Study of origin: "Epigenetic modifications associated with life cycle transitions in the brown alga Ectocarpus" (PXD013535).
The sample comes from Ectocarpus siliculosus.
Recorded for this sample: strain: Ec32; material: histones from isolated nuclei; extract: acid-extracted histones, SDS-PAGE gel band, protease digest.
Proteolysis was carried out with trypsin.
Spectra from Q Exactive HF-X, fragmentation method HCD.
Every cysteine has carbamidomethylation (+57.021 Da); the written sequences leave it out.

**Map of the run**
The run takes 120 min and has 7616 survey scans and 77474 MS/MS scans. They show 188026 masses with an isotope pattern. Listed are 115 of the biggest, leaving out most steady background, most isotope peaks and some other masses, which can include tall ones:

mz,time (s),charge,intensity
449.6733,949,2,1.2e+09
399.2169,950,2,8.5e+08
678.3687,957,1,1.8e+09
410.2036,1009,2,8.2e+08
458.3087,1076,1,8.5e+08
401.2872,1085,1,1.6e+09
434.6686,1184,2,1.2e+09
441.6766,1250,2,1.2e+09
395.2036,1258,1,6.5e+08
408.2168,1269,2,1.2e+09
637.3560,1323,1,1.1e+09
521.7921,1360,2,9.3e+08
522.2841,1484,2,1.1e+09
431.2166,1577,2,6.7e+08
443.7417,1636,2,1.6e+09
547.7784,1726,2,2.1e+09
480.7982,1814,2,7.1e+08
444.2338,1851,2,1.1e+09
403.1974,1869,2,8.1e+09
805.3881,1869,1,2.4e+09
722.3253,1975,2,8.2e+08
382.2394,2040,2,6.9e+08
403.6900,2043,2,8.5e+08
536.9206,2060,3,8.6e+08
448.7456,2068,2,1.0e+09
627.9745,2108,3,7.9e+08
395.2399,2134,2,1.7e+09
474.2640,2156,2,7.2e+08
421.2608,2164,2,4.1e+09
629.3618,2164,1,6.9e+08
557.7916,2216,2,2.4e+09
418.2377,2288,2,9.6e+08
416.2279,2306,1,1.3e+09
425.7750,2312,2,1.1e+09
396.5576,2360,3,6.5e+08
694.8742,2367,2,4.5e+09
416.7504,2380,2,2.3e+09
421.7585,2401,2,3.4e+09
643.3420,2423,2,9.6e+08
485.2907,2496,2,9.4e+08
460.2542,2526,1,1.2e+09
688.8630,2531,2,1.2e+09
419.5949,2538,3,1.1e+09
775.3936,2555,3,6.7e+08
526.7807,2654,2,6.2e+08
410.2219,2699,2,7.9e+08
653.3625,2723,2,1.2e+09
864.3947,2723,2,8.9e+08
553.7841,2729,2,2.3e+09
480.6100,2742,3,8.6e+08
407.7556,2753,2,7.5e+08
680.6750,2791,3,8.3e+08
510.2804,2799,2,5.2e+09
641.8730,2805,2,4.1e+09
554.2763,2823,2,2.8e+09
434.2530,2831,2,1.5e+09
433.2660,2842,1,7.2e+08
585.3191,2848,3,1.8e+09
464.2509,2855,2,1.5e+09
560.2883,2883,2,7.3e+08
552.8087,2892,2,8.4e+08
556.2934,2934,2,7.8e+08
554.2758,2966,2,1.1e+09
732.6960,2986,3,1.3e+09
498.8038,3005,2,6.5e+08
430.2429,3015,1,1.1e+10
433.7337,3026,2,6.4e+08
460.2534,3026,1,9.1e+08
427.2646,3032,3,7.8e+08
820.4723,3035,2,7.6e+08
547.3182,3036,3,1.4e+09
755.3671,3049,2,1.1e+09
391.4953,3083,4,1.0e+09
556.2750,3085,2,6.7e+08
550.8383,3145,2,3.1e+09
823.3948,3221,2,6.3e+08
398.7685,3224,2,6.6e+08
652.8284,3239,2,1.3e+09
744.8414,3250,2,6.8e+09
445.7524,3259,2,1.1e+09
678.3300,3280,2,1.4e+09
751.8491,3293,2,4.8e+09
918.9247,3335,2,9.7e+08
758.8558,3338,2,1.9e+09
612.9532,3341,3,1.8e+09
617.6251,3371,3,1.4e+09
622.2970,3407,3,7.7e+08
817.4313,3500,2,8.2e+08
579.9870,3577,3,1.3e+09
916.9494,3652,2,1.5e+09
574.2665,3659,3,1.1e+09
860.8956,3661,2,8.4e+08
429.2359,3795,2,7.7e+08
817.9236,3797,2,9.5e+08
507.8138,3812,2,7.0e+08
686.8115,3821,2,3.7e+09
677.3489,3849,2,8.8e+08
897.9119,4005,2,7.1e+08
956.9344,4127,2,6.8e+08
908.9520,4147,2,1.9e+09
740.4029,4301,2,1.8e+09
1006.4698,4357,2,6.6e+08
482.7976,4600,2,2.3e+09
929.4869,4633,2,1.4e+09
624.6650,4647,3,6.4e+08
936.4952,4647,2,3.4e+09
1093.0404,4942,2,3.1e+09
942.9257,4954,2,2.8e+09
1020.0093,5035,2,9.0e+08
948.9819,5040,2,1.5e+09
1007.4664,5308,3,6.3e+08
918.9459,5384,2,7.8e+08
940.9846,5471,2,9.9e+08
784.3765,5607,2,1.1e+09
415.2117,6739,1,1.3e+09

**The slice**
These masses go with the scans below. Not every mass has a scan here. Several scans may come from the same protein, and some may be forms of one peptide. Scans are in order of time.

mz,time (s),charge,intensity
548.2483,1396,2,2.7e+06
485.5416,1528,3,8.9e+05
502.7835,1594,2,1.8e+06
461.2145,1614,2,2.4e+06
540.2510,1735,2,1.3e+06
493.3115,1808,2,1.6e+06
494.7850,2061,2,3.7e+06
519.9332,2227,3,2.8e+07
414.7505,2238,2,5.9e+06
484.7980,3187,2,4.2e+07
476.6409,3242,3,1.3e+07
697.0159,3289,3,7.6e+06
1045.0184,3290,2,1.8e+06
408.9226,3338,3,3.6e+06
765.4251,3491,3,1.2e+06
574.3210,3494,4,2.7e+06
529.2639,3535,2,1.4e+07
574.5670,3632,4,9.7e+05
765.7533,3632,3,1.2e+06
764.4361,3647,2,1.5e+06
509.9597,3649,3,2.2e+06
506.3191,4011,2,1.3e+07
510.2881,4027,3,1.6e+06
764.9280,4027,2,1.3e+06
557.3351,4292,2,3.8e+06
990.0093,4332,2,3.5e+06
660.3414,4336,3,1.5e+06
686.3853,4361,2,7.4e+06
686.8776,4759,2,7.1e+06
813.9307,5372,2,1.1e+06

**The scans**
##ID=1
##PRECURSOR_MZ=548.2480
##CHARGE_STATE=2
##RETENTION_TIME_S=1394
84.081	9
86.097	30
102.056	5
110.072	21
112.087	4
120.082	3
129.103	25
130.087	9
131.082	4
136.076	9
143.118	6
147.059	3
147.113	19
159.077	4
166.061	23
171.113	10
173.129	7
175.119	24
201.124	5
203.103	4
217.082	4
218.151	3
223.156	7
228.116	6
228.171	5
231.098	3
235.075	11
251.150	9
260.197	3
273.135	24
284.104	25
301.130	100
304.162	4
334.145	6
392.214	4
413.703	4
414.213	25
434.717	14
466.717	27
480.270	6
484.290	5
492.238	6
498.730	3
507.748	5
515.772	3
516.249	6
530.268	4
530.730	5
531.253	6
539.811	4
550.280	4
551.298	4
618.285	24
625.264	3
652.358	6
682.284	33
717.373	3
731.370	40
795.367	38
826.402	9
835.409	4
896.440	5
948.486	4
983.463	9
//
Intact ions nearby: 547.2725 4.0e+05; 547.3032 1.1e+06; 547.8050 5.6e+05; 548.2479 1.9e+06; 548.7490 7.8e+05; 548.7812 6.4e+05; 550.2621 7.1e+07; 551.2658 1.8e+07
Interpretation: YHLGTSM(ox)DR
Confidence: confident, 99%
Alternative assignments: n/a
Source protein: 2-oxoglutarate dehydrogenase, mitochondrial (OGDC, D7FKZ0)
Fragment assignments: y1 = 175.12 | y5 = 625.26 | y6 = 682.28 | y7 = 795.37 | y8++ = 466.72 | b2 = 301.13 | b3 = 414.21 | y6-CH4SO = 618.29 | y7-CH4SO = 731.37 | y8-CH4SO++ = 434.72 | a2 = 273.14 | precursor-CH4SO++ = 516.25 | int GT-CO = 131.08 | int LG-CO = 143.12 | int GT = 159.08 | int LG = 171.11 | int HL-CO = 223.16 | int SM(ox) = 235.08 | int HL = 251.15 | Imm-L/I = 86.10 | Imm-H = 110.07 | Imm-R-NH3 = 112.09 | Imm-Y = 136.08

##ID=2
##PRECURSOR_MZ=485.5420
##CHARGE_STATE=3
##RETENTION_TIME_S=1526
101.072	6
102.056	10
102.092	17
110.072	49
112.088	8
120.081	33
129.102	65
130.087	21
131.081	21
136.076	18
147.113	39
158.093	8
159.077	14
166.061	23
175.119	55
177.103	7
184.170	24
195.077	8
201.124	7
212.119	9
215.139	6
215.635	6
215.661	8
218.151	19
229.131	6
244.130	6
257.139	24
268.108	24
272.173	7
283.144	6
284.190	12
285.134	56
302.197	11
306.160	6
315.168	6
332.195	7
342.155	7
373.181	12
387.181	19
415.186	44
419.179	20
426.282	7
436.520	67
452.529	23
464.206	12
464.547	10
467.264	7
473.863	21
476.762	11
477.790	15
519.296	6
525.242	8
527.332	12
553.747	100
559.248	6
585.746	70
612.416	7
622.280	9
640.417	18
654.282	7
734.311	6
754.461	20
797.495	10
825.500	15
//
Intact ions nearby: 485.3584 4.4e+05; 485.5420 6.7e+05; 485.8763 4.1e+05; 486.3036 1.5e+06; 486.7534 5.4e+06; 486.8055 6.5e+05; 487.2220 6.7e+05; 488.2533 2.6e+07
Interpretation: FHGFEERDM(ox)DR
Confidence: likely, 80%
Alternative assignments: n/a
Source protein: 2-oxoglutarate dehydrogenase, mitochondrial (OGDC, D7FKZ0), if the peptide is right
Fragment assignments: y1 = 175.12 | y6++ = 419.18 | y9++ = 585.75 | y10+++ = 436.52 | b2 = 285.13 | b3 = 342.16 | y1-NH3 = 158.09 | y3-CH4SO = 373.18 | y6-CH4SO++ = 387.18 | y9-CH4SO++ = 553.75 | a2 = 257.14 | precursor-CH4SO+++ = 464.21 | Imm-E = 102.06 | Imm-H = 110.07 | Imm-R-NH3 = 112.09 | Imm-F = 120.08
Looks chimeric with: RVAVTINAK, 2+, precursor 486.30. Ions: y1 = 147.11 | y2 = 218.15 | y3 = 332.20 | b4 = 426.28 | b5 = 527.33 | b6 = 640.42 | b7 = 754.46 | b8 = 825.50

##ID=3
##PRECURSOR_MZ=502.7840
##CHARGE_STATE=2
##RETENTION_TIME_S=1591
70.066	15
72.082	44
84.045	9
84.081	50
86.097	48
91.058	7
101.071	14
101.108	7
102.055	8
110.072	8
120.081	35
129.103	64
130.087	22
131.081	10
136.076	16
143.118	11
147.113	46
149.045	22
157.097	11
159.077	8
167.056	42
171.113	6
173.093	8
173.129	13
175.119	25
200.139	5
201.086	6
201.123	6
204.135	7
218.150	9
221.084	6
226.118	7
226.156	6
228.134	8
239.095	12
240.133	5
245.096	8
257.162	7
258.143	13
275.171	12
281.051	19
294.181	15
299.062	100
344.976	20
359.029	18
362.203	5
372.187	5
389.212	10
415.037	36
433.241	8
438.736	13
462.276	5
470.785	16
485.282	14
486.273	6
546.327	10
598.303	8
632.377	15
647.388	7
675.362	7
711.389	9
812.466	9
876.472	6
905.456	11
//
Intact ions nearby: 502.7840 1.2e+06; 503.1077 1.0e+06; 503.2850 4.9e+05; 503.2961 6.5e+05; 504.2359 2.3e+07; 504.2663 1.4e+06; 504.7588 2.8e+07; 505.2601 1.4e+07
Interpretation: KPM(ox)PQIFK
Confidence: confident, 99%
Alternative assignments: n/a
Source protein: 2-oxoglutarate dehydrogenase, mitochondrial (OGDC, D7FKZ0)
Fragment assignments: y1 = 147.11 | y2 = 294.18 | y5 = 632.38 | y7 = 876.47 | y7++ = 438.74 | b2 = 226.16 | b5 = 598.30 | b6 = 711.39 | y1-H2O = 129.10 | y1-NH3 = 130.09 | y7-CH4SO = 812.47 | b6-CH4SO = 647.39 | a1 = 101.11 | precursor-CH4SO++ = 470.79 | int PQIF = 486.27 | Imm-P = 70.07 | Imm-Q-NH3 = 84.05 | Imm-K-NH3 = 84.08 | Imm-L/I = 86.10 | Imm-Q = 101.07 | Imm-F = 120.08

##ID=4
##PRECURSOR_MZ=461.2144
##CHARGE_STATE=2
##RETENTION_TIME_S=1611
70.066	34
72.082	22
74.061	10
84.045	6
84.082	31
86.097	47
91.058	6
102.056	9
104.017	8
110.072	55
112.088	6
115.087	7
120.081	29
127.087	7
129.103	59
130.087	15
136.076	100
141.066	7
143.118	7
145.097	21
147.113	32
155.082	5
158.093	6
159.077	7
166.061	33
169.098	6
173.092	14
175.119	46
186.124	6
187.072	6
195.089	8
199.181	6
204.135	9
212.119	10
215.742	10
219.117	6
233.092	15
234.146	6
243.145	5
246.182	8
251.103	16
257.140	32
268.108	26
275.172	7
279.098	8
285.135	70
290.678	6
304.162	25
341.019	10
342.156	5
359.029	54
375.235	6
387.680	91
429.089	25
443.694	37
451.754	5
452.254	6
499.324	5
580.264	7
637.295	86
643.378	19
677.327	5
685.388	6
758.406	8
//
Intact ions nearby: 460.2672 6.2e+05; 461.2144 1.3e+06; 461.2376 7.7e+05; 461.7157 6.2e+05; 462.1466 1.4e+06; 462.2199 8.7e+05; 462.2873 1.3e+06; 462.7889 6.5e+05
Interpretation: FHGFEER
Confidence: confident, 98%
Alternative assignments: n/a
Source protein: 2-oxoglutarate dehydrogenase, mitochondrial (OGDC, D7FKZ0)
Fragment assignments: y1 = 175.12 | y2 = 304.16 | y5 = 637.30 | y6++ = 387.68 | b2 = 285.14 | b3 = 342.16 | y1-NH3 = 158.09 | a2 = 257.14 | Imm-E-H2O = 84.05 | Imm-E = 102.06 | Imm-H = 110.07 | Imm-R-NH3 = 112.09 | Imm-F = 120.08

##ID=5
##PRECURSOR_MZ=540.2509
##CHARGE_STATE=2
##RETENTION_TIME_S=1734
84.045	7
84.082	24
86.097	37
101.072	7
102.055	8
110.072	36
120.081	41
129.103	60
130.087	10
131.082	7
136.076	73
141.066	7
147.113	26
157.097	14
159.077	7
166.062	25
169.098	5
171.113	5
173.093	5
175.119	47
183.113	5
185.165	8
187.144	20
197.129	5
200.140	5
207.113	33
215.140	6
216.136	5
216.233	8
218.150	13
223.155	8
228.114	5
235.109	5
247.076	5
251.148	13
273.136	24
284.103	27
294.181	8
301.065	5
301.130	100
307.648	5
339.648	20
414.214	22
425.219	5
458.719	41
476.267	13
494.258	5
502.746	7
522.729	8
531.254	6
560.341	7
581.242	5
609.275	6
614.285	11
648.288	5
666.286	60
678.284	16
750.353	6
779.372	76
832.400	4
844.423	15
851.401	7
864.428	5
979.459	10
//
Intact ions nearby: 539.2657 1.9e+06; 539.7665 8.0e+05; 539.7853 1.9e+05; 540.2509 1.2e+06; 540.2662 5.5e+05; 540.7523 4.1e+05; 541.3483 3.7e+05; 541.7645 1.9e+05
Relative to scan 1, this peptide measures about 15.99 Da lighter. Shared peaks include that scan's b2, b3 and y1. Moved by the same mass, divided by the ion's charge: scan 1's y6 to 666.29, y7 to 779.37, y8++ to 458.72.
Interpretation: YHLGTSMDR
Confidence: confident, 99%
Alternative assignments: n/a
Source protein: 2-oxoglutarate dehydrogenase, mitochondrial (OGDC, D7FKZ0)
Fragment assignments: y1 = 175.12 | y6 = 666.29 | y7 = 779.37 | y8++ = 458.72 | b2 = 301.13 | b3 = 414.21 | a2 = 273.14 | int GT-CO = 131.08 | int GT-H2O = 141.07 | int GT = 159.08 | int LG = 171.11 | int HL-CO = 223.16 | int MD = 247.08 | int HL = 251.15 | Imm-L/I = 86.10 | Imm-H = 110.07 | Imm-Y = 136.08

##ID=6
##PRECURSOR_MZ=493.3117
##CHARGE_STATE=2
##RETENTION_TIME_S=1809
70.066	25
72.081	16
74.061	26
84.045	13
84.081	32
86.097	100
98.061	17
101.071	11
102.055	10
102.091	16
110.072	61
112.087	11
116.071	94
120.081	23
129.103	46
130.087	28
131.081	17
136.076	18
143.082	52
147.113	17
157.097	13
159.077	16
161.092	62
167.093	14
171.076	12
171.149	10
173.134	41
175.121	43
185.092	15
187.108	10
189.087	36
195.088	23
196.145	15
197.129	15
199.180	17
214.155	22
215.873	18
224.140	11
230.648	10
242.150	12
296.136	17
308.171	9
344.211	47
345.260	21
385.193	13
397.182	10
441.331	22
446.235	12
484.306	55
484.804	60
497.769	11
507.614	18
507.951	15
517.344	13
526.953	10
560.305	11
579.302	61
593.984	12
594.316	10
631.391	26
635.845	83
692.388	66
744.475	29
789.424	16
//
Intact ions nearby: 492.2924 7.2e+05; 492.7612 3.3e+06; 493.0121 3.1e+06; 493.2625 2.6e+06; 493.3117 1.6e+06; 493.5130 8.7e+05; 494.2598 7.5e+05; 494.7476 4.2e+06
Interpretation: QLLNTLKR
Confidence: confident, 98%
Alternative assignments: n/a
Source protein: 2-oxoglutarate dehydrogenase, mitochondrial (OGDC, D7FKZ0)
Fragment assignments: y1 = 175.12 | y4 = 517.34 | y5 = 631.39 | y6 = 744.48 | b2 = 242.15 | b2-H2O = 224.14 | a1 = 101.07 | a2 = 214.16 | precursor-H2O++ = 484.31 | precursor-NH3++ = 484.80 | Imm-T = 74.06 | Imm-Q-NH3 = 84.05 | Imm-K-NH3 = 84.08 | Imm-L/I = 86.10 | Imm-R-NH3 = 112.09

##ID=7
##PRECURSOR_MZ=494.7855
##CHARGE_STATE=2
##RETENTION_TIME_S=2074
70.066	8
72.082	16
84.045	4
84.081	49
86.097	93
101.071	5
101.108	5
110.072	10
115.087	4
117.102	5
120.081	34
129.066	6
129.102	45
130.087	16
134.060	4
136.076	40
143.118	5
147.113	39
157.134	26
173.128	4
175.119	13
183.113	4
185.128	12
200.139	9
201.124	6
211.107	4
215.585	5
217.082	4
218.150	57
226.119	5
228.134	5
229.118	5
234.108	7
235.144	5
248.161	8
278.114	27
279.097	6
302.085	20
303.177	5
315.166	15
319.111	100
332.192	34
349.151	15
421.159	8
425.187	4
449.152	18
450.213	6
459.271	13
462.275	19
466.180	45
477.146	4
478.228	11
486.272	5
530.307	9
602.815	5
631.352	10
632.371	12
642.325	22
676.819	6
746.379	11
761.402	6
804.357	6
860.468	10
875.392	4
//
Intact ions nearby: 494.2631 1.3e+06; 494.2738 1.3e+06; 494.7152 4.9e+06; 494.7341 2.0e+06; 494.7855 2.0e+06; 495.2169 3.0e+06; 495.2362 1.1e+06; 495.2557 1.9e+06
Compared with scan 3, the neutral mass is about 16.00 Da lighter. The peaks in common include scan 3's y1 and y5. Shifted by that mass: scan 3's y7 to 860.47.
Interpretation: KPMPQIFK
Confidence: probable, 90%
Alternative assignments: n/a
Source protein: 2-oxoglutarate dehydrogenase, mitochondrial (OGDC, D7FKZ0)
Fragment assignments: y1 = 147.11 | y5 = 632.37 | y7 = 860.47 | y1-H2O = 129.10 | y1-NH3 = 130.09 | y6-NH3 = 746.38 | a1 = 101.11 | precursor-NH3++ = 486.27 | Imm-P = 70.07 | Imm-Q-NH3 = 84.05 | Imm-K-NH3 = 84.08 | Imm-L/I = 86.10 | Imm-Q = 101.07 | Imm-F = 120.08

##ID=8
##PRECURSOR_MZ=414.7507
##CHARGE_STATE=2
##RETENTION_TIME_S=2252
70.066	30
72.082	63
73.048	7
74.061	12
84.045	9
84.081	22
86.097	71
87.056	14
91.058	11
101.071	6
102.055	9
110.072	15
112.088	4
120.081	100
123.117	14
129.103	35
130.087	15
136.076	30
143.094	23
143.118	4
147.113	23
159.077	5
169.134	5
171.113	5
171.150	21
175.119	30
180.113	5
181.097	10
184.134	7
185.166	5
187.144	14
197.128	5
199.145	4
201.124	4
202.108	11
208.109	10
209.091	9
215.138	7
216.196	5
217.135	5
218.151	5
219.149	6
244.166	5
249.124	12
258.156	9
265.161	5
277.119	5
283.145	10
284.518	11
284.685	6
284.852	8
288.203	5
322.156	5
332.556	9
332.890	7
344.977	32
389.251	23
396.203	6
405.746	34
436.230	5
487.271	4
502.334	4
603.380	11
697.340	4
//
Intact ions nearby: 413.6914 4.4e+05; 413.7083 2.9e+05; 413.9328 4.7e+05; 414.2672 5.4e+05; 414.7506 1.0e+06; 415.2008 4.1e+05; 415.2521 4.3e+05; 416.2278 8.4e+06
Interpretation: QPTITLR
Confidence: probable, 85%
Alternative assignments: n/a
Source protein: 2-oxoglutarate dehydrogenase, mitochondrial (OGDC, D7FKZ0)
Fragment assignments: y1 = 175.12 | y2 = 288.20 | y3 = 389.25 | y4 = 502.33 | y5 = 603.38 | b2-H2O = 208.11 | b2-NH3 = 209.09 | a1 = 101.07 | precursor-H2O++ = 405.75 | Imm-P = 70.07 | Imm-T = 74.06 | Imm-Q-NH3 = 84.05 | Imm-L/I = 86.10 | Imm-R-NH3 = 112.09

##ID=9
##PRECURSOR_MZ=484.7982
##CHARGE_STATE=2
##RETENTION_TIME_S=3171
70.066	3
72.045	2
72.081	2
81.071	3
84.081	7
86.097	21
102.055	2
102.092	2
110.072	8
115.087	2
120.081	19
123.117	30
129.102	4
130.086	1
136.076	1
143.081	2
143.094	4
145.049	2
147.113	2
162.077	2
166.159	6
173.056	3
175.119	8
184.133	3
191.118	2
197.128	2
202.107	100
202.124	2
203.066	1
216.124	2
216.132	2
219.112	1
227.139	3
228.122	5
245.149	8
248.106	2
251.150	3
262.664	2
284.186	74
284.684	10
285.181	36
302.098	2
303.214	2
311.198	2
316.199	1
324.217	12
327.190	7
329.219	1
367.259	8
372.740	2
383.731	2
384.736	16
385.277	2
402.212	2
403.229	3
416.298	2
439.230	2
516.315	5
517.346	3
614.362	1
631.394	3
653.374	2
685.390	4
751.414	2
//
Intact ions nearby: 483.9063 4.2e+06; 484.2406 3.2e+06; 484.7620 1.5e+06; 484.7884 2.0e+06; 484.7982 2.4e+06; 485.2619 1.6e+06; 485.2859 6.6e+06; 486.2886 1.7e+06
Compared with scan 6, this peptide measures about 17.03 Da lighter. Shared peaks include that scan's y1, y4 and y5.
Interpretation: (pyro)-QLLNTLKR
Confidence: probable, 90%
Alternative assignments: n/a
Source protein: 2-oxoglutarate dehydrogenase, mitochondrial (OGDC, D7FKZ0)
Fragment assignments: y1 = 175.12 | y2 = 303.21 | y3 = 416.30 | y4 = 517.35 | y5 = 631.39 | y5++ = 316.20 | y6++ = 372.74 | y5-NH3 = 614.36 | a2 = 197.13 | Imm-K-NH3 = 84.08 | Imm-L/I = 86.10

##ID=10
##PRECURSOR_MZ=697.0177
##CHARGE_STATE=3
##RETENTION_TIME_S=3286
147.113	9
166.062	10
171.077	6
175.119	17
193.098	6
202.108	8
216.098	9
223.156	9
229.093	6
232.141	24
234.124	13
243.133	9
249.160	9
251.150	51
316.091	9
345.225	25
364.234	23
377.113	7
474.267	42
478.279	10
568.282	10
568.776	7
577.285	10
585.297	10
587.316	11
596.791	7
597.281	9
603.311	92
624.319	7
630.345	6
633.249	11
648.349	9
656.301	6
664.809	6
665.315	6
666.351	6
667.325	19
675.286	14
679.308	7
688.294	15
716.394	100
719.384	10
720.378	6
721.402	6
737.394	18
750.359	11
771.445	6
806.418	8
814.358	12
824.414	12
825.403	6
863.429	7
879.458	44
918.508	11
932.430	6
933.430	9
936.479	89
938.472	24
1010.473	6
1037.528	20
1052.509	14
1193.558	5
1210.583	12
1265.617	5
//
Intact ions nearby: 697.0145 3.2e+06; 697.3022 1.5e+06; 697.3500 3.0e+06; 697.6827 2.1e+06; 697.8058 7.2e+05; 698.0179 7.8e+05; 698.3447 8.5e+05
Interpretation: LHLNSTASGGNTGYLEELGR
Confidence: confident, 99%
Alternative assignments: n/a
Source protein: 2-oxoglutarate dehydrogenase, mitochondrial (OGDC, D7FKZ0)
Fragment assignments: y1 = 175.12 | y2 = 232.14 | y3 = 345.23 | y4 = 474.27 | y5 = 603.31 | y6 = 716.39 | y7 = 879.46 | y8 = 936.48 | y9 = 1037.53 | y12 = 1265.62 | b2 = 251.15 | b3 = 364.23 | b4 = 478.28 | b6 = 666.35 | b7 = 737.39 | b10 = 938.47 | b11 = 1052.51 | b12++ = 577.29 | b13 = 1210.58 | y5-H2O = 585.30 | b6-H2O = 648.35 | b7-H2O = 719.38 | b8-H2O = 806.42 | b9-H2O = 863.43 | b12-H2O++ = 568.28 | b12-NH3++ = 568.78 | b13-NH3 = 1193.56 | b13-H2O++ = 596.79 | b13-NH3++ = 597.28 | a2 = 223.16 | int NT = 216.10 | int GGN = 229.09 | int LE = 243.13

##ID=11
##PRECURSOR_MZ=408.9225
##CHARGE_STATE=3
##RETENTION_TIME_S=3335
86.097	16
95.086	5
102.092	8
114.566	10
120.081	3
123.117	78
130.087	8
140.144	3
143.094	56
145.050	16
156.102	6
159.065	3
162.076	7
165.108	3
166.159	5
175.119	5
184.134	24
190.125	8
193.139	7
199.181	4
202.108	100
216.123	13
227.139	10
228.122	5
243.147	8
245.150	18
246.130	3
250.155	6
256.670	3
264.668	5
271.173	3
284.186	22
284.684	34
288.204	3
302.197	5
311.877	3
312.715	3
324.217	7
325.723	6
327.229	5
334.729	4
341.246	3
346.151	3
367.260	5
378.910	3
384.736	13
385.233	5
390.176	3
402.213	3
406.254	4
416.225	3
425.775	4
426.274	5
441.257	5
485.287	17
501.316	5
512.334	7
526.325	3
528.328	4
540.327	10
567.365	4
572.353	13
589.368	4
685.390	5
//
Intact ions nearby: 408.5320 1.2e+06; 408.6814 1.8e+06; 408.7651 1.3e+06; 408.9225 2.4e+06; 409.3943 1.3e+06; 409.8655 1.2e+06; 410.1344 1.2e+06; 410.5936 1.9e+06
Interpretation: GRLNVLANVLR
Confidence: probable, 90%
Alternative assignments: n/a
Source protein: 2-oxoglutarate dehydrogenase, mitochondrial (OGDC, D7FKZ0)
Fragment assignments: y1 = 175.12 | y2 = 288.20 | y4 = 501.32 | y5 = 572.35 | b4 = 441.26 | b5 = 540.33 | a5 = 512.33 | Imm-L/I = 86.10

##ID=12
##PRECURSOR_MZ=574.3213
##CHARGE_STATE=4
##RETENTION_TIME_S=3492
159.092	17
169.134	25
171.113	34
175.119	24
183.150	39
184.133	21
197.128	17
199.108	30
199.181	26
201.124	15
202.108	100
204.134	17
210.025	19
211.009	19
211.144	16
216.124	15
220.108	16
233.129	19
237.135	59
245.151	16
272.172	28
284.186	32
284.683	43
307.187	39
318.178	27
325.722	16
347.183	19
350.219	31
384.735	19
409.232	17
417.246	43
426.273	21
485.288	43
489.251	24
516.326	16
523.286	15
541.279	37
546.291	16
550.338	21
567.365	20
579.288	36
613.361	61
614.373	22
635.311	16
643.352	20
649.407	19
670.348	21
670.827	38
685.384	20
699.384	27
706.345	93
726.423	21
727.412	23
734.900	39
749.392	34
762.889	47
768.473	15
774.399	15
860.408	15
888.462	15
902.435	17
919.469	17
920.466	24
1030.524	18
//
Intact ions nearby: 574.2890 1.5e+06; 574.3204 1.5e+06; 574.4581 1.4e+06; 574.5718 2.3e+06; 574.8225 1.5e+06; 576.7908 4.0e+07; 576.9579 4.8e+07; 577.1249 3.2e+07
Interpretation: VHLSLVANPSHLEAVNPVVNGK
Confidence: confident, 99%
Alternative assignments: n/a
Source protein: 2-oxoglutarate dehydrogenase, mitochondrial (OGDC, D7FKZ0)
Fragment assignments: y2 = 204.13 | y3 = 318.18 | y4 = 417.25 | y6 = 613.36 | y6++ = 307.19 | y7 = 727.41 | b2 = 237.14 | b3 = 350.22 | b5 = 550.34 | b6 = 649.41 | b13++ = 699.38 | b14++ = 734.90 | b15+++ = 523.29 | b8-NH3++ = 409.23

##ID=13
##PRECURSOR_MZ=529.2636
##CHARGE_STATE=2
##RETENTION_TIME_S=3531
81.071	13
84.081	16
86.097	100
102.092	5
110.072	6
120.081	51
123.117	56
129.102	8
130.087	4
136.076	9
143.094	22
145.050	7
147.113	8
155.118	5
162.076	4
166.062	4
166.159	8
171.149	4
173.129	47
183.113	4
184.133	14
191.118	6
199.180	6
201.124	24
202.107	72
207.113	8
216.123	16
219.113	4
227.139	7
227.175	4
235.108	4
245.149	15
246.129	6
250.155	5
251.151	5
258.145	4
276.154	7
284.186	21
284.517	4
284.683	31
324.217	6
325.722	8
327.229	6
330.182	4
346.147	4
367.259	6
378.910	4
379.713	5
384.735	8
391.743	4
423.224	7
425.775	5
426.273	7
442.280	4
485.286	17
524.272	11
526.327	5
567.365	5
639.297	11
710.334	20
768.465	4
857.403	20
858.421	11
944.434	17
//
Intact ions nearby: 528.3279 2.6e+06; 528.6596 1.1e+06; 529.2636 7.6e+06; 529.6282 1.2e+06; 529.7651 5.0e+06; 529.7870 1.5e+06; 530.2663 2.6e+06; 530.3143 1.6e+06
Interpretation: LSFADTFEK
Confidence: confident, 99%
Alternative assignments: n/a
Source protein: 2-oxoglutarate dehydrogenase, mitochondrial (OGDC, D7FKZ0)
Fragment assignments: y1 = 147.11 | y2 = 276.15 | y3 = 423.22 | y4 = 524.27 | y5 = 639.30 | y6 = 710.33 | y7 = 857.40 | y8 = 944.43 | b2 = 201.12 | y1-H2O = 129.10 | y1-NH3 = 130.09 | y2-H2O = 258.15 | b2-H2O = 183.11 | b3-H2O = 330.18 | a2 = 173.13 | int FA-CO = 191.12 | int SF-CO = 207.11 | int FA = 219.11 | int SF = 235.11 | Imm-K-NH3 = 84.08 | Imm-L/I = 86.10 | Imm-F = 120.08

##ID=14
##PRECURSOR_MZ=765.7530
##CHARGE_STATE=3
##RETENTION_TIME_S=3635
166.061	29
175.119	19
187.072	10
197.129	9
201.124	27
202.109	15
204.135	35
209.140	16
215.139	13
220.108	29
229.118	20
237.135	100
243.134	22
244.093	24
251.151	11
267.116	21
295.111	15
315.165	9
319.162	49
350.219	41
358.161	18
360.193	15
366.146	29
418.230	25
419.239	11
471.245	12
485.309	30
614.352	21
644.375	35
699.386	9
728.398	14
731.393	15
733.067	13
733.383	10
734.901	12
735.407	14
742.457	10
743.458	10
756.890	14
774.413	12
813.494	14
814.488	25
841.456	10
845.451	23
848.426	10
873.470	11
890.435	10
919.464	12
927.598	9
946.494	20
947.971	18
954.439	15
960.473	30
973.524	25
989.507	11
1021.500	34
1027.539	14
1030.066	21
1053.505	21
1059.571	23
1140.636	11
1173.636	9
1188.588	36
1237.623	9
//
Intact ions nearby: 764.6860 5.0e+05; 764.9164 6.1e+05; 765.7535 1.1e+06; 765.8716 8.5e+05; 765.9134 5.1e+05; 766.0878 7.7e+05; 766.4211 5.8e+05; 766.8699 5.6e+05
Compared with scan 12, the neutral mass is about 0.98 Da heavier. The peaks in common include scan 12's b2, b3, b13++, b14++ and y2. Shifted by that mass: that scan's y3 to 319.16, y4 to 418.23, y6 to 614.35, y7 to 728.40.
Interpretation: VHLSLVANPSHLEAVNPVVN(deam)GK
Confidence: confident, 99%
Alternative assignments: n/a
Source protein: 2-oxoglutarate dehydrogenase, mitochondrial (OGDC, D7FKZ0)
Fragment assignments: y2 = 204.14 | y3 = 319.16 | y4 = 418.23 | y6 = 614.35 | y7 = 728.40 | y10 = 1027.54 | y11 = 1140.64 | y14++ = 731.39 | y17++ = 873.47 | y19++ = 973.52 | y20++ = 1030.07 | b2 = 237.14 | b3 = 350.22 | b13++ = 699.39 | b14++ = 734.90 | b16++ = 841.46 | b4-H2O = 419.24 | a2 = 209.14 | b14++ 13C = 735.41

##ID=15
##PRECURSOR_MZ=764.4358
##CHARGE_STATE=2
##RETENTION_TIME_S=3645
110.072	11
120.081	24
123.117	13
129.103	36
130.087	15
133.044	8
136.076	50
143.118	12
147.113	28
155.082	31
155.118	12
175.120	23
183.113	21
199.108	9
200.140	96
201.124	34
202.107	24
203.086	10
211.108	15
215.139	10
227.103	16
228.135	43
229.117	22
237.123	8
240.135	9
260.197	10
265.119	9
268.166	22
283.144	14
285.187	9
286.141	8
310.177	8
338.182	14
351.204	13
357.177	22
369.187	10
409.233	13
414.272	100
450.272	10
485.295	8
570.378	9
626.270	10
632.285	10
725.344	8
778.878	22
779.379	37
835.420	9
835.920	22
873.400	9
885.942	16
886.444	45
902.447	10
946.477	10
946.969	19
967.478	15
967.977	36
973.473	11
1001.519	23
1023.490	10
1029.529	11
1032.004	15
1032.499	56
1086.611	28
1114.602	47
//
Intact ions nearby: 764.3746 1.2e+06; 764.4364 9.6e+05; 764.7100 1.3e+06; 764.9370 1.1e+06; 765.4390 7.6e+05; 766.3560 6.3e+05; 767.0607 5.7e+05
Interpretation: RFGLNGGEAVIPGLK
Confidence: probable, 90%
Alternative assignments: n/a
Source protein: 2-oxoglutarate dehydrogenase, mitochondrial (OGDC, D7FKZ0)
Fragment assignments: y1 = 147.11 | y2 = 260.20 | y4 = 414.27 | b9 = 902.45 | b10 = 1001.52 | b11 = 1114.60 | y1-H2O = 129.10 | y1-NH3 = 130.09 | a11 = 1086.61 | Imm-F = 120.08

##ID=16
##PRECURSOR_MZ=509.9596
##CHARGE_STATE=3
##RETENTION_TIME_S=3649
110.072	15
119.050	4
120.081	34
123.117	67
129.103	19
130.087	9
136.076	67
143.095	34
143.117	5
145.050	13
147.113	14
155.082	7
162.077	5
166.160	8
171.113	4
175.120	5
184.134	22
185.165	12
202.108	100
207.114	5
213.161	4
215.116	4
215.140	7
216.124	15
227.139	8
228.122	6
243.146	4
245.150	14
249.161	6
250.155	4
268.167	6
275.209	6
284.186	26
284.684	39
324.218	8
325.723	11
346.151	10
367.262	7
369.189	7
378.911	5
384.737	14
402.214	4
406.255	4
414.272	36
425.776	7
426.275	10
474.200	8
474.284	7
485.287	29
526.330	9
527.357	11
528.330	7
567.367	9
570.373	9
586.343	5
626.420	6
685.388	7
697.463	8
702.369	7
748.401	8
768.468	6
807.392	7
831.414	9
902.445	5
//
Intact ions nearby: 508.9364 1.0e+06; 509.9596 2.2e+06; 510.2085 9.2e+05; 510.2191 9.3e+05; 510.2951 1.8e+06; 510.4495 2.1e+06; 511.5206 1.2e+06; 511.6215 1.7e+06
The same neutral mass as scan 15, at another charge and at about the same time. Recurring here: that scan's b9, y1 and y4.
Interpretation: RFGLNGGEAVIPGLK
Confidence: confident, 99%
Alternative assignments: n/a
Source protein: 2-oxoglutarate dehydrogenase, mitochondrial (OGDC, D7FKZ0)
Fragment assignments: y1 = 147.11 | y4 = 414.27 | y5 = 527.36 | y6 = 626.42 | y7 = 697.46 | b4 = 474.28 | b7 = 702.37 | b8 = 831.41 | b9 = 902.45 | y1-H2O = 129.10 | y1-NH3 = 130.09 | Imm-F = 120.08

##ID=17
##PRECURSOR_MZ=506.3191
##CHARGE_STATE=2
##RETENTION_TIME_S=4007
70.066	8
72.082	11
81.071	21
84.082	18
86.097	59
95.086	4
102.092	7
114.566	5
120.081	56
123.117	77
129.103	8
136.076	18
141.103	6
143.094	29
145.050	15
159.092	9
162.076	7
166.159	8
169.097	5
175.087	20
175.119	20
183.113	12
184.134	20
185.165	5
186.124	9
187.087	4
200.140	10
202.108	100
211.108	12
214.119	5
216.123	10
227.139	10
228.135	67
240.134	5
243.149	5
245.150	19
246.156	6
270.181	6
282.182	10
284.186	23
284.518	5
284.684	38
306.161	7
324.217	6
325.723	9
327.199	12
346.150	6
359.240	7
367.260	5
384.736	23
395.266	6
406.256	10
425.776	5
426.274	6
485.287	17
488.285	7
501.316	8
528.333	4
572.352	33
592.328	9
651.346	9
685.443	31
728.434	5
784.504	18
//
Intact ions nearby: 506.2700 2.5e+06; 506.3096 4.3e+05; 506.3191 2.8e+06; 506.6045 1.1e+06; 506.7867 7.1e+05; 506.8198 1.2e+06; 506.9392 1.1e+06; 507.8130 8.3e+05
Compared with scan 11, the neutral mass is about 213.12 Da lighter. Shared peaks include that scan's y1, y4 and y5. Moved by the same mass: that scan's b4 to 228.14 (b2 here), b5 to 327.20 (b3 here).
Interpretation: LNVLANVLR
Confidence: confident, 99%
Alternative assignments: n/a
Source protein: 2-oxoglutarate dehydrogenase, mitochondrial (OGDC, D7FKZ0)
Fragment assignments: y1 = 175.12 | y4 = 501.32 | y5 = 572.35 | y6 = 685.44 | y7 = 784.50 | b2 = 228.14 | b3 = 327.20 | b2-NH3 = 211.11 | a2 = 200.14 | Imm-V = 72.08 | Imm-L/I = 86.10

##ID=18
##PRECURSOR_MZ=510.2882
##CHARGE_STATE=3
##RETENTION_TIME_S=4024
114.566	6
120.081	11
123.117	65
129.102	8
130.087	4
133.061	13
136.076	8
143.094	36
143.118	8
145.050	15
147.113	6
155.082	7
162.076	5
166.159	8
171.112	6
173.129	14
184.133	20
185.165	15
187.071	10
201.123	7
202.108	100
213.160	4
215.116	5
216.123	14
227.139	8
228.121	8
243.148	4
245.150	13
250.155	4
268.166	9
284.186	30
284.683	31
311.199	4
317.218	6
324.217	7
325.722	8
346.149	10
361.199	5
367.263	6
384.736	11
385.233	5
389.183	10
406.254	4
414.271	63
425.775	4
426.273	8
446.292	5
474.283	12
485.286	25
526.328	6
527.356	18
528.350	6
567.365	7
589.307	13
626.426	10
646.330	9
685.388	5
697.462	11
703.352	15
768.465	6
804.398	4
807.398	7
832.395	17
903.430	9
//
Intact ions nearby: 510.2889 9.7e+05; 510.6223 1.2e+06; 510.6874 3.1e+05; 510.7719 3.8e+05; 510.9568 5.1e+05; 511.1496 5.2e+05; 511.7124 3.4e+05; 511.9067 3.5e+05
Compared with scan 15, this peptide measures about 0.99 Da heavier. Recurring here: that scan's y1 and y4. Moved by the same mass: that scan's b9 to 903.43.
Interpretation: RFGLN(deam)GGEAVIPGLK
Confidence: confident, 99%
Alternative assignments: n/a
Source protein: 2-oxoglutarate dehydrogenase, mitochondrial (OGDC, D7FKZ0)
Fragment assignments: y1 = 147.11 | y3 = 317.22 | y4 = 414.27 | y5 = 527.36 | y6 = 626.43 | y7 = 697.46 | b3 = 361.20 | b4 = 474.28 | b5 = 589.31 | b6 = 646.33 | b7 = 703.35 | b8 = 832.40 | b9 = 903.43 | y1-H2O = 129.10 | y1-NH3 = 130.09 | a8 = 804.40 | int IPG = 268.17 | Imm-F = 120.08

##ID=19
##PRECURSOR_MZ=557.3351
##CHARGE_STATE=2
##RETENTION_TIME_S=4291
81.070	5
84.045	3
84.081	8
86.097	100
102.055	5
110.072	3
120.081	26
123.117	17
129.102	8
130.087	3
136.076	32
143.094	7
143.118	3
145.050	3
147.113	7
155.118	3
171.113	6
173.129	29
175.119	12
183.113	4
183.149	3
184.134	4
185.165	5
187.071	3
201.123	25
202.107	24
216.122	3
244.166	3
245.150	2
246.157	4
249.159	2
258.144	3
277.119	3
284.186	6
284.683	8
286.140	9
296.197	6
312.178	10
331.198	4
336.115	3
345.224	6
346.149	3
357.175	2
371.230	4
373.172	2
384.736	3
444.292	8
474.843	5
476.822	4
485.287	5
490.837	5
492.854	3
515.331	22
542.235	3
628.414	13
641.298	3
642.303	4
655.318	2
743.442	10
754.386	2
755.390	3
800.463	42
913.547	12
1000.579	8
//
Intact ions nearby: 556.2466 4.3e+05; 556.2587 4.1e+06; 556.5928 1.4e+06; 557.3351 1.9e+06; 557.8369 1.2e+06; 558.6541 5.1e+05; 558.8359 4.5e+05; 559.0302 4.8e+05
Interpretation: LSIGDIAVVAR
Confidence: confident, 99%
Alternative assignments: n/a
Source protein: Glutathione S-transferase (GST, D8LHF0)
Fragment assignments: y1 = 175.12 | y2 = 246.16 | y3 = 345.22 | y4 = 444.29 | y5 = 515.33 | y6 = 628.41 | y7 = 743.44 | y8 = 800.46 | y9 = 913.55 | y10 = 1000.58 | b2 = 201.12 | b4 = 371.23 | b2-H2O = 183.11 | b3-H2O = 296.20 | a2 = 173.13 | int IG-CO = 143.12 | int IG = 171.11 | int SIG = 258.14 | int IGD = 286.14 | int GDIA = 357.18 | int SIGD = 373.17 | Imm-L/I = 86.10

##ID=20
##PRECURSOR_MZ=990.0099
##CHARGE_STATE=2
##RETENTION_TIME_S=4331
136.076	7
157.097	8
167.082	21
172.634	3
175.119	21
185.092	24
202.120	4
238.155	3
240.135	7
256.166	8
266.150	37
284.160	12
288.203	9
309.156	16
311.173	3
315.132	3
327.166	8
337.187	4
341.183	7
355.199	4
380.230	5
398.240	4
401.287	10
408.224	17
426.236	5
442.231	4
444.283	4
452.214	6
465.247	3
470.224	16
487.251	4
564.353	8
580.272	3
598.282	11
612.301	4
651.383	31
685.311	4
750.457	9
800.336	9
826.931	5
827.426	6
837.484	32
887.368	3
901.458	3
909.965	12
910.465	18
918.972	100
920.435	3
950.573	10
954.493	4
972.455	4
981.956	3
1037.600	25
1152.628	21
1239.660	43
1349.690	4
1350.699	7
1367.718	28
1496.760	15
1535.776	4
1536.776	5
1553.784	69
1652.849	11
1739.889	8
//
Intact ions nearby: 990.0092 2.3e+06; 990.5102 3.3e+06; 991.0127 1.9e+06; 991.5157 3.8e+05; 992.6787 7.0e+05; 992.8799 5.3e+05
Interpretation: AAPSVGEQSDSLSVSYLIR
Confidence: confident, 99%
Alternative assignments: n/a
Source protein: 2-oxoglutarate dehydrogenase, mitochondrial (OGDC, D7FKZ0)
Fragment assignments: y1 = 175.12 | y2 = 288.20 | y3 = 401.29 | y4 = 564.35 | y5 = 651.38 | y6 = 750.46 | y7 = 837.48 | y8 = 950.57 | y9 = 1037.60 | y10 = 1152.63 | y11 = 1239.66 | y12 = 1367.72 | y13 = 1496.76 | y14 = 1553.78 | y15 = 1652.85 | y15++ = 826.93 | y16 = 1739.89 | y17++ = 918.97 | y18++ = 954.49 | b3 = 240.14 | b4 = 327.17 | b5 = 426.24 | b7 = 612.30 | y12-NH3 = 1350.70 | y14-H2O = 1535.78 | y17-H2O++ = 909.97 | y17-NH3++ = 910.47 | b4-H2O = 309.16 | b5-H2O = 408.22 | b6-H2O = 465.25 | a5 = 398.24 | int VG = 157.10 | int PS-H2O = 167.08 | int PS = 185.09 | int PSV-H2O = 266.15 | int PSV = 284.16 | int GEQ = 315.13 | int PSVG = 341.18 | int APSV = 355.20 | int PSVGE = 470.22 | int PSVGEQ = 598.28 | Imm-Y = 136.08 | y15++ 13C = 827.43 | y14-H2O 13C = 1536.78

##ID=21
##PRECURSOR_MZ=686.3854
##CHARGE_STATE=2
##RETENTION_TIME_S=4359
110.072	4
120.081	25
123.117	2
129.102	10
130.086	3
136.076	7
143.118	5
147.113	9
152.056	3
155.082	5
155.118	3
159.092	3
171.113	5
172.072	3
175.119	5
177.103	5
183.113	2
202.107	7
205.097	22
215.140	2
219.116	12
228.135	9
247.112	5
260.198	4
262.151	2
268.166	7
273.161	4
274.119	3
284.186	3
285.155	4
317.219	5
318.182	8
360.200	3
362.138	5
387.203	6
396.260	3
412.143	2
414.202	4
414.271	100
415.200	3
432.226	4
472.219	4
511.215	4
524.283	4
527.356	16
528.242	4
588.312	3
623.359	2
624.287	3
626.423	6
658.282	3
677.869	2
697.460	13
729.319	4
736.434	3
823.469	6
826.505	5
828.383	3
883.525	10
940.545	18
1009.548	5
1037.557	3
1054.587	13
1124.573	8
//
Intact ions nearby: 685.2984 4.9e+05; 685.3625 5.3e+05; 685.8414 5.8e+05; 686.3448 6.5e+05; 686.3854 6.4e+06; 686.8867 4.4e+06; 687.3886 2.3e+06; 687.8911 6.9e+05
Compared with scan 16, this peptide measures about 156.10 Da lighter. The peaks in common include scan 16's y1, y4, y5, y6 and y7. Shifted by that mass: scan 16's b4 to 318.18 (b3 here).
Interpretation: FGLNGGEAVIPGLK
Confidence: confident, 99%
Alternative assignments: n/a
Source protein: 2-oxoglutarate dehydrogenase, mitochondrial (OGDC, D7FKZ0)
Fragment assignments: y1 = 147.11 | y2 = 260.20 | y3 = 317.22 | y4 = 414.27 | y5 = 527.36 | y6 = 626.42 | y7 = 697.46 | y8 = 826.51 | y9 = 883.53 | y10 = 940.55 | y11 = 1054.59 | b2 = 205.10 | b3 = 318.18 | b4 = 432.23 | y1-H2O = 129.10 | y1-NH3 = 130.09 | y4-H2O = 396.26 | b4-NH3 = 415.20 | b5-NH3 = 472.22 | b7-NH3 = 658.28 | b8-NH3 = 729.32 | b9-NH3 = 828.38 | a2 = 177.10 | precursor-NH3++ = 677.87 | int GL-CO = 143.12 | int PG = 155.08 | int GL = 171.11 | int NG = 172.07 | int LN = 228.14 | int IPG = 268.17 | int GLN = 285.16 | Imm-F = 120.08
Looks chimeric with: M(ox)VDWSLVYVSR, 2+, precursor 685.84. Ions: y1 = 175.12 | b2 = 247.11 | y2 = 262.15 | b3 = 362.14 | y4 = 524.28 | y6 = 736.43 | y7 = 823.47 | y8 = 1009.55 | y9 = 1124.57

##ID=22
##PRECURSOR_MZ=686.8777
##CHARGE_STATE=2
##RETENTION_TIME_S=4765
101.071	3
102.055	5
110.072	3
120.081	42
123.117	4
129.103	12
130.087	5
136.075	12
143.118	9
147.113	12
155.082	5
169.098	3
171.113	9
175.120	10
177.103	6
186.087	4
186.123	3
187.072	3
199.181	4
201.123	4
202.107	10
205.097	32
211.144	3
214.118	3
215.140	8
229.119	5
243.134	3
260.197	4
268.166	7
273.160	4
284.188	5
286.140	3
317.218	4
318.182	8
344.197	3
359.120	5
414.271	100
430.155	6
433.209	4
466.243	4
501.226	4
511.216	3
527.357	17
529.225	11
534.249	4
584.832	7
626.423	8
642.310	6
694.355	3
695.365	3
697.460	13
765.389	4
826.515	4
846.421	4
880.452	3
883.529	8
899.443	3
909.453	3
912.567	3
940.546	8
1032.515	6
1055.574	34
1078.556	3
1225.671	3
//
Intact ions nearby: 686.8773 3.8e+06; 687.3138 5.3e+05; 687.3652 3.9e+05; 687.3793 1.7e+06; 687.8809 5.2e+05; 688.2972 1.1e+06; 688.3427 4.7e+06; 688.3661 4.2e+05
Compared with scan 21, the neutral mass is about 0.98 Da heavier. The peaks in common include scan 21's y2, y3, y4, y5, y6, y7, y9 and y10. Shifted by that mass: that scan's b4 to 433.21, y11 to 1055.57.
Interpretation: FGLN(deam)GGEAVIPGLK
Confidence: confident, 99%
Alternative assignments: n/a
Source protein: 2-oxoglutarate dehydrogenase, mitochondrial (OGDC, D7FKZ0)
Fragment assignments: y1 = 147.11 | y2 = 260.20 | y3 = 317.22 | y4 = 414.27 | y5 = 527.36 | y6 = 626.42 | y7 = 697.46 | y9 = 883.53 | y10 = 940.55 | y11 = 1055.57 | y12++ = 584.83 | y13 = 1225.67 | b2 = 205.10 | b3 = 318.18 | b4 = 433.21 | y1-H2O = 129.10 | y1-NH3 = 130.09 | a2 = 177.10 | int GL-CO = 143.12 | int PG = 155.08 | int GL = 171.11 | int GE = 187.07 | int LN(deam)-CO = 201.12 | int IP = 211.14 | int LN(deam) = 229.12 | int IPG = 268.17 | int GLN(deam) = 286.14 | int N(deam)GGE = 359.12 | Imm-E = 102.06 | Imm-F = 120.08

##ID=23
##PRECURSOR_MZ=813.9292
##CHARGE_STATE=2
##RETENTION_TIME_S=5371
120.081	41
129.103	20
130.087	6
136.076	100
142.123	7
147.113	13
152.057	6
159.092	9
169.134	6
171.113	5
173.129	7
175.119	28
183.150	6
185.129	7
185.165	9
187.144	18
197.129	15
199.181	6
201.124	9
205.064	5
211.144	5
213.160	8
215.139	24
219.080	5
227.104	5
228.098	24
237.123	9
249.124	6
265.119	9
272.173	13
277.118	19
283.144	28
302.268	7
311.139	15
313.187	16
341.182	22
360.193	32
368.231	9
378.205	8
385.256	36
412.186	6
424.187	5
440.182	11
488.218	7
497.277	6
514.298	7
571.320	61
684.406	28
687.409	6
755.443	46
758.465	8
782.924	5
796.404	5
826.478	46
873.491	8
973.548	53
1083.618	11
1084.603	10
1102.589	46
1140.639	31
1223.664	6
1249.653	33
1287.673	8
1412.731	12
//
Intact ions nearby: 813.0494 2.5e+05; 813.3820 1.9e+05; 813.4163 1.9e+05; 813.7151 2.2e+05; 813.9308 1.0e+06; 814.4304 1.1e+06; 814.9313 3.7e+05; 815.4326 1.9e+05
Interpretation: LTYFEFAALGEPLR
Confidence: confident, 99%
Alternative assignments: n/a
Source protein: Glutathione S-transferase (GST, D8LHF0)
Fragment assignments: y1 = 175.12 | y3 = 385.26 | y4 = 514.30 | y5 = 571.32 | y6 = 684.41 | y7 = 755.44 | y8 = 826.48 | y9 = 973.55 | y10 = 1102.59 | y11 = 1249.65 | y12 = 1412.73 | b2 = 215.14 | b3 = 378.21 | y3-NH3 = 368.23 | y4-NH3 = 497.28 | b2-H2O = 197.13 | b3-H2O = 360.19 | a2 = 187.14 | int LG = 171.11 | int PL-CO = 183.15 | int AL = 185.13 | int PL = 211.14 | int EP = 227.10 | int TY-CO = 237.12 | int FE-CO = 249.12 | int TY = 265.12 | int FE = 277.12 | int YF-CO = 283.14 | int YF = 311.14 | int AALG = 313.19 | int TYF = 412.19 | int FEF = 424.19 | int YFE = 440.18 | Imm-F = 120.08 | Imm-Y = 136.08

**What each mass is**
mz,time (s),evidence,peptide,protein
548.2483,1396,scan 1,YHLGTSM(ox)DR,OGDC
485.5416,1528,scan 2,FHGFEERDM(ox)DR (uncertain),"OGDC, if the peptide is right"
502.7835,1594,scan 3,KPM(ox)PQIFK,OGDC
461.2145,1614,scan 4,FHGFEER,OGDC
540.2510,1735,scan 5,YHLGTSMDR,OGDC
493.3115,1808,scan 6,QLLNTLKR,OGDC
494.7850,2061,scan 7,KPMPQIFK,OGDC
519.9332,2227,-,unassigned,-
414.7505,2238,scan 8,QPTITLR,OGDC
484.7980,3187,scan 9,(pyro)-QLLNTLKR,OGDC
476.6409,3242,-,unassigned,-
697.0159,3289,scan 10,LHLNSTASGGNTGYLEELGR,OGDC
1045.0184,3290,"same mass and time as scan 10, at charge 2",LHLNSTASGGNTGYLEELGR,OGDC
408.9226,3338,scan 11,GRLNVLANVLR,OGDC
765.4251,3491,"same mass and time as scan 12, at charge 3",VHLSLVANPSHLEAVNPVVNGK,OGDC
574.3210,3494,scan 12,VHLSLVANPSHLEAVNPVVNGK,OGDC
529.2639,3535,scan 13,LSFADTFEK,OGDC
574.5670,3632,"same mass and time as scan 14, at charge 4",VHLSLVANPSHLEAVNPVVN(deam)GK,OGDC
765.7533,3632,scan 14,VHLSLVANPSHLEAVNPVVN(deam)GK,OGDC
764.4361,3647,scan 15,RFGLNGGEAVIPGLK,OGDC
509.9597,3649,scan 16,RFGLNGGEAVIPGLK,OGDC
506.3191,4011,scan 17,LNVLANVLR,OGDC
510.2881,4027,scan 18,RFGLN(deam)GGEAVIPGLK,OGDC
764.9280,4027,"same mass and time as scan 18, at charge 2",RFGLN(deam)GGEAVIPGLK,OGDC
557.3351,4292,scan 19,LSIGDIAVVAR,GST
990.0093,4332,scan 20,AAPSVGEQSDSLSVSYLIR,OGDC
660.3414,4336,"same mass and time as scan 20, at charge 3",AAPSVGEQSDSLSVSYLIR,OGDC
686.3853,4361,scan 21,FGLNGGEAVIPGLK,OGDC
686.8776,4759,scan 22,FGLN(deam)GGEAVIPGLK,OGDC
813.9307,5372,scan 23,LTYFEFAALGEPLR,GST

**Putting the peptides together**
- Scans 1, 3, 4, 5, 6, 7, 8, 9, 10, 11, 12, 13, 14, 15, 16, 17, 18, 20, 21 and 22: 13 peptides of 2-oxoglutarate dehydrogenase, mitochondrial (OGDC, D7FKZ0). These scans cover residues 65-83, 116-122, 128-162, 208-216, 227-241, 263-281, 306-314 and 322-343 of its 866 residues. Scan 2 may belong here too.
- Scans 19 and 23: 2 peptides of Glutathione S-transferase (GST, D8LHF0). These scans cover residues 6-19 and 150-160 of its 206 residues.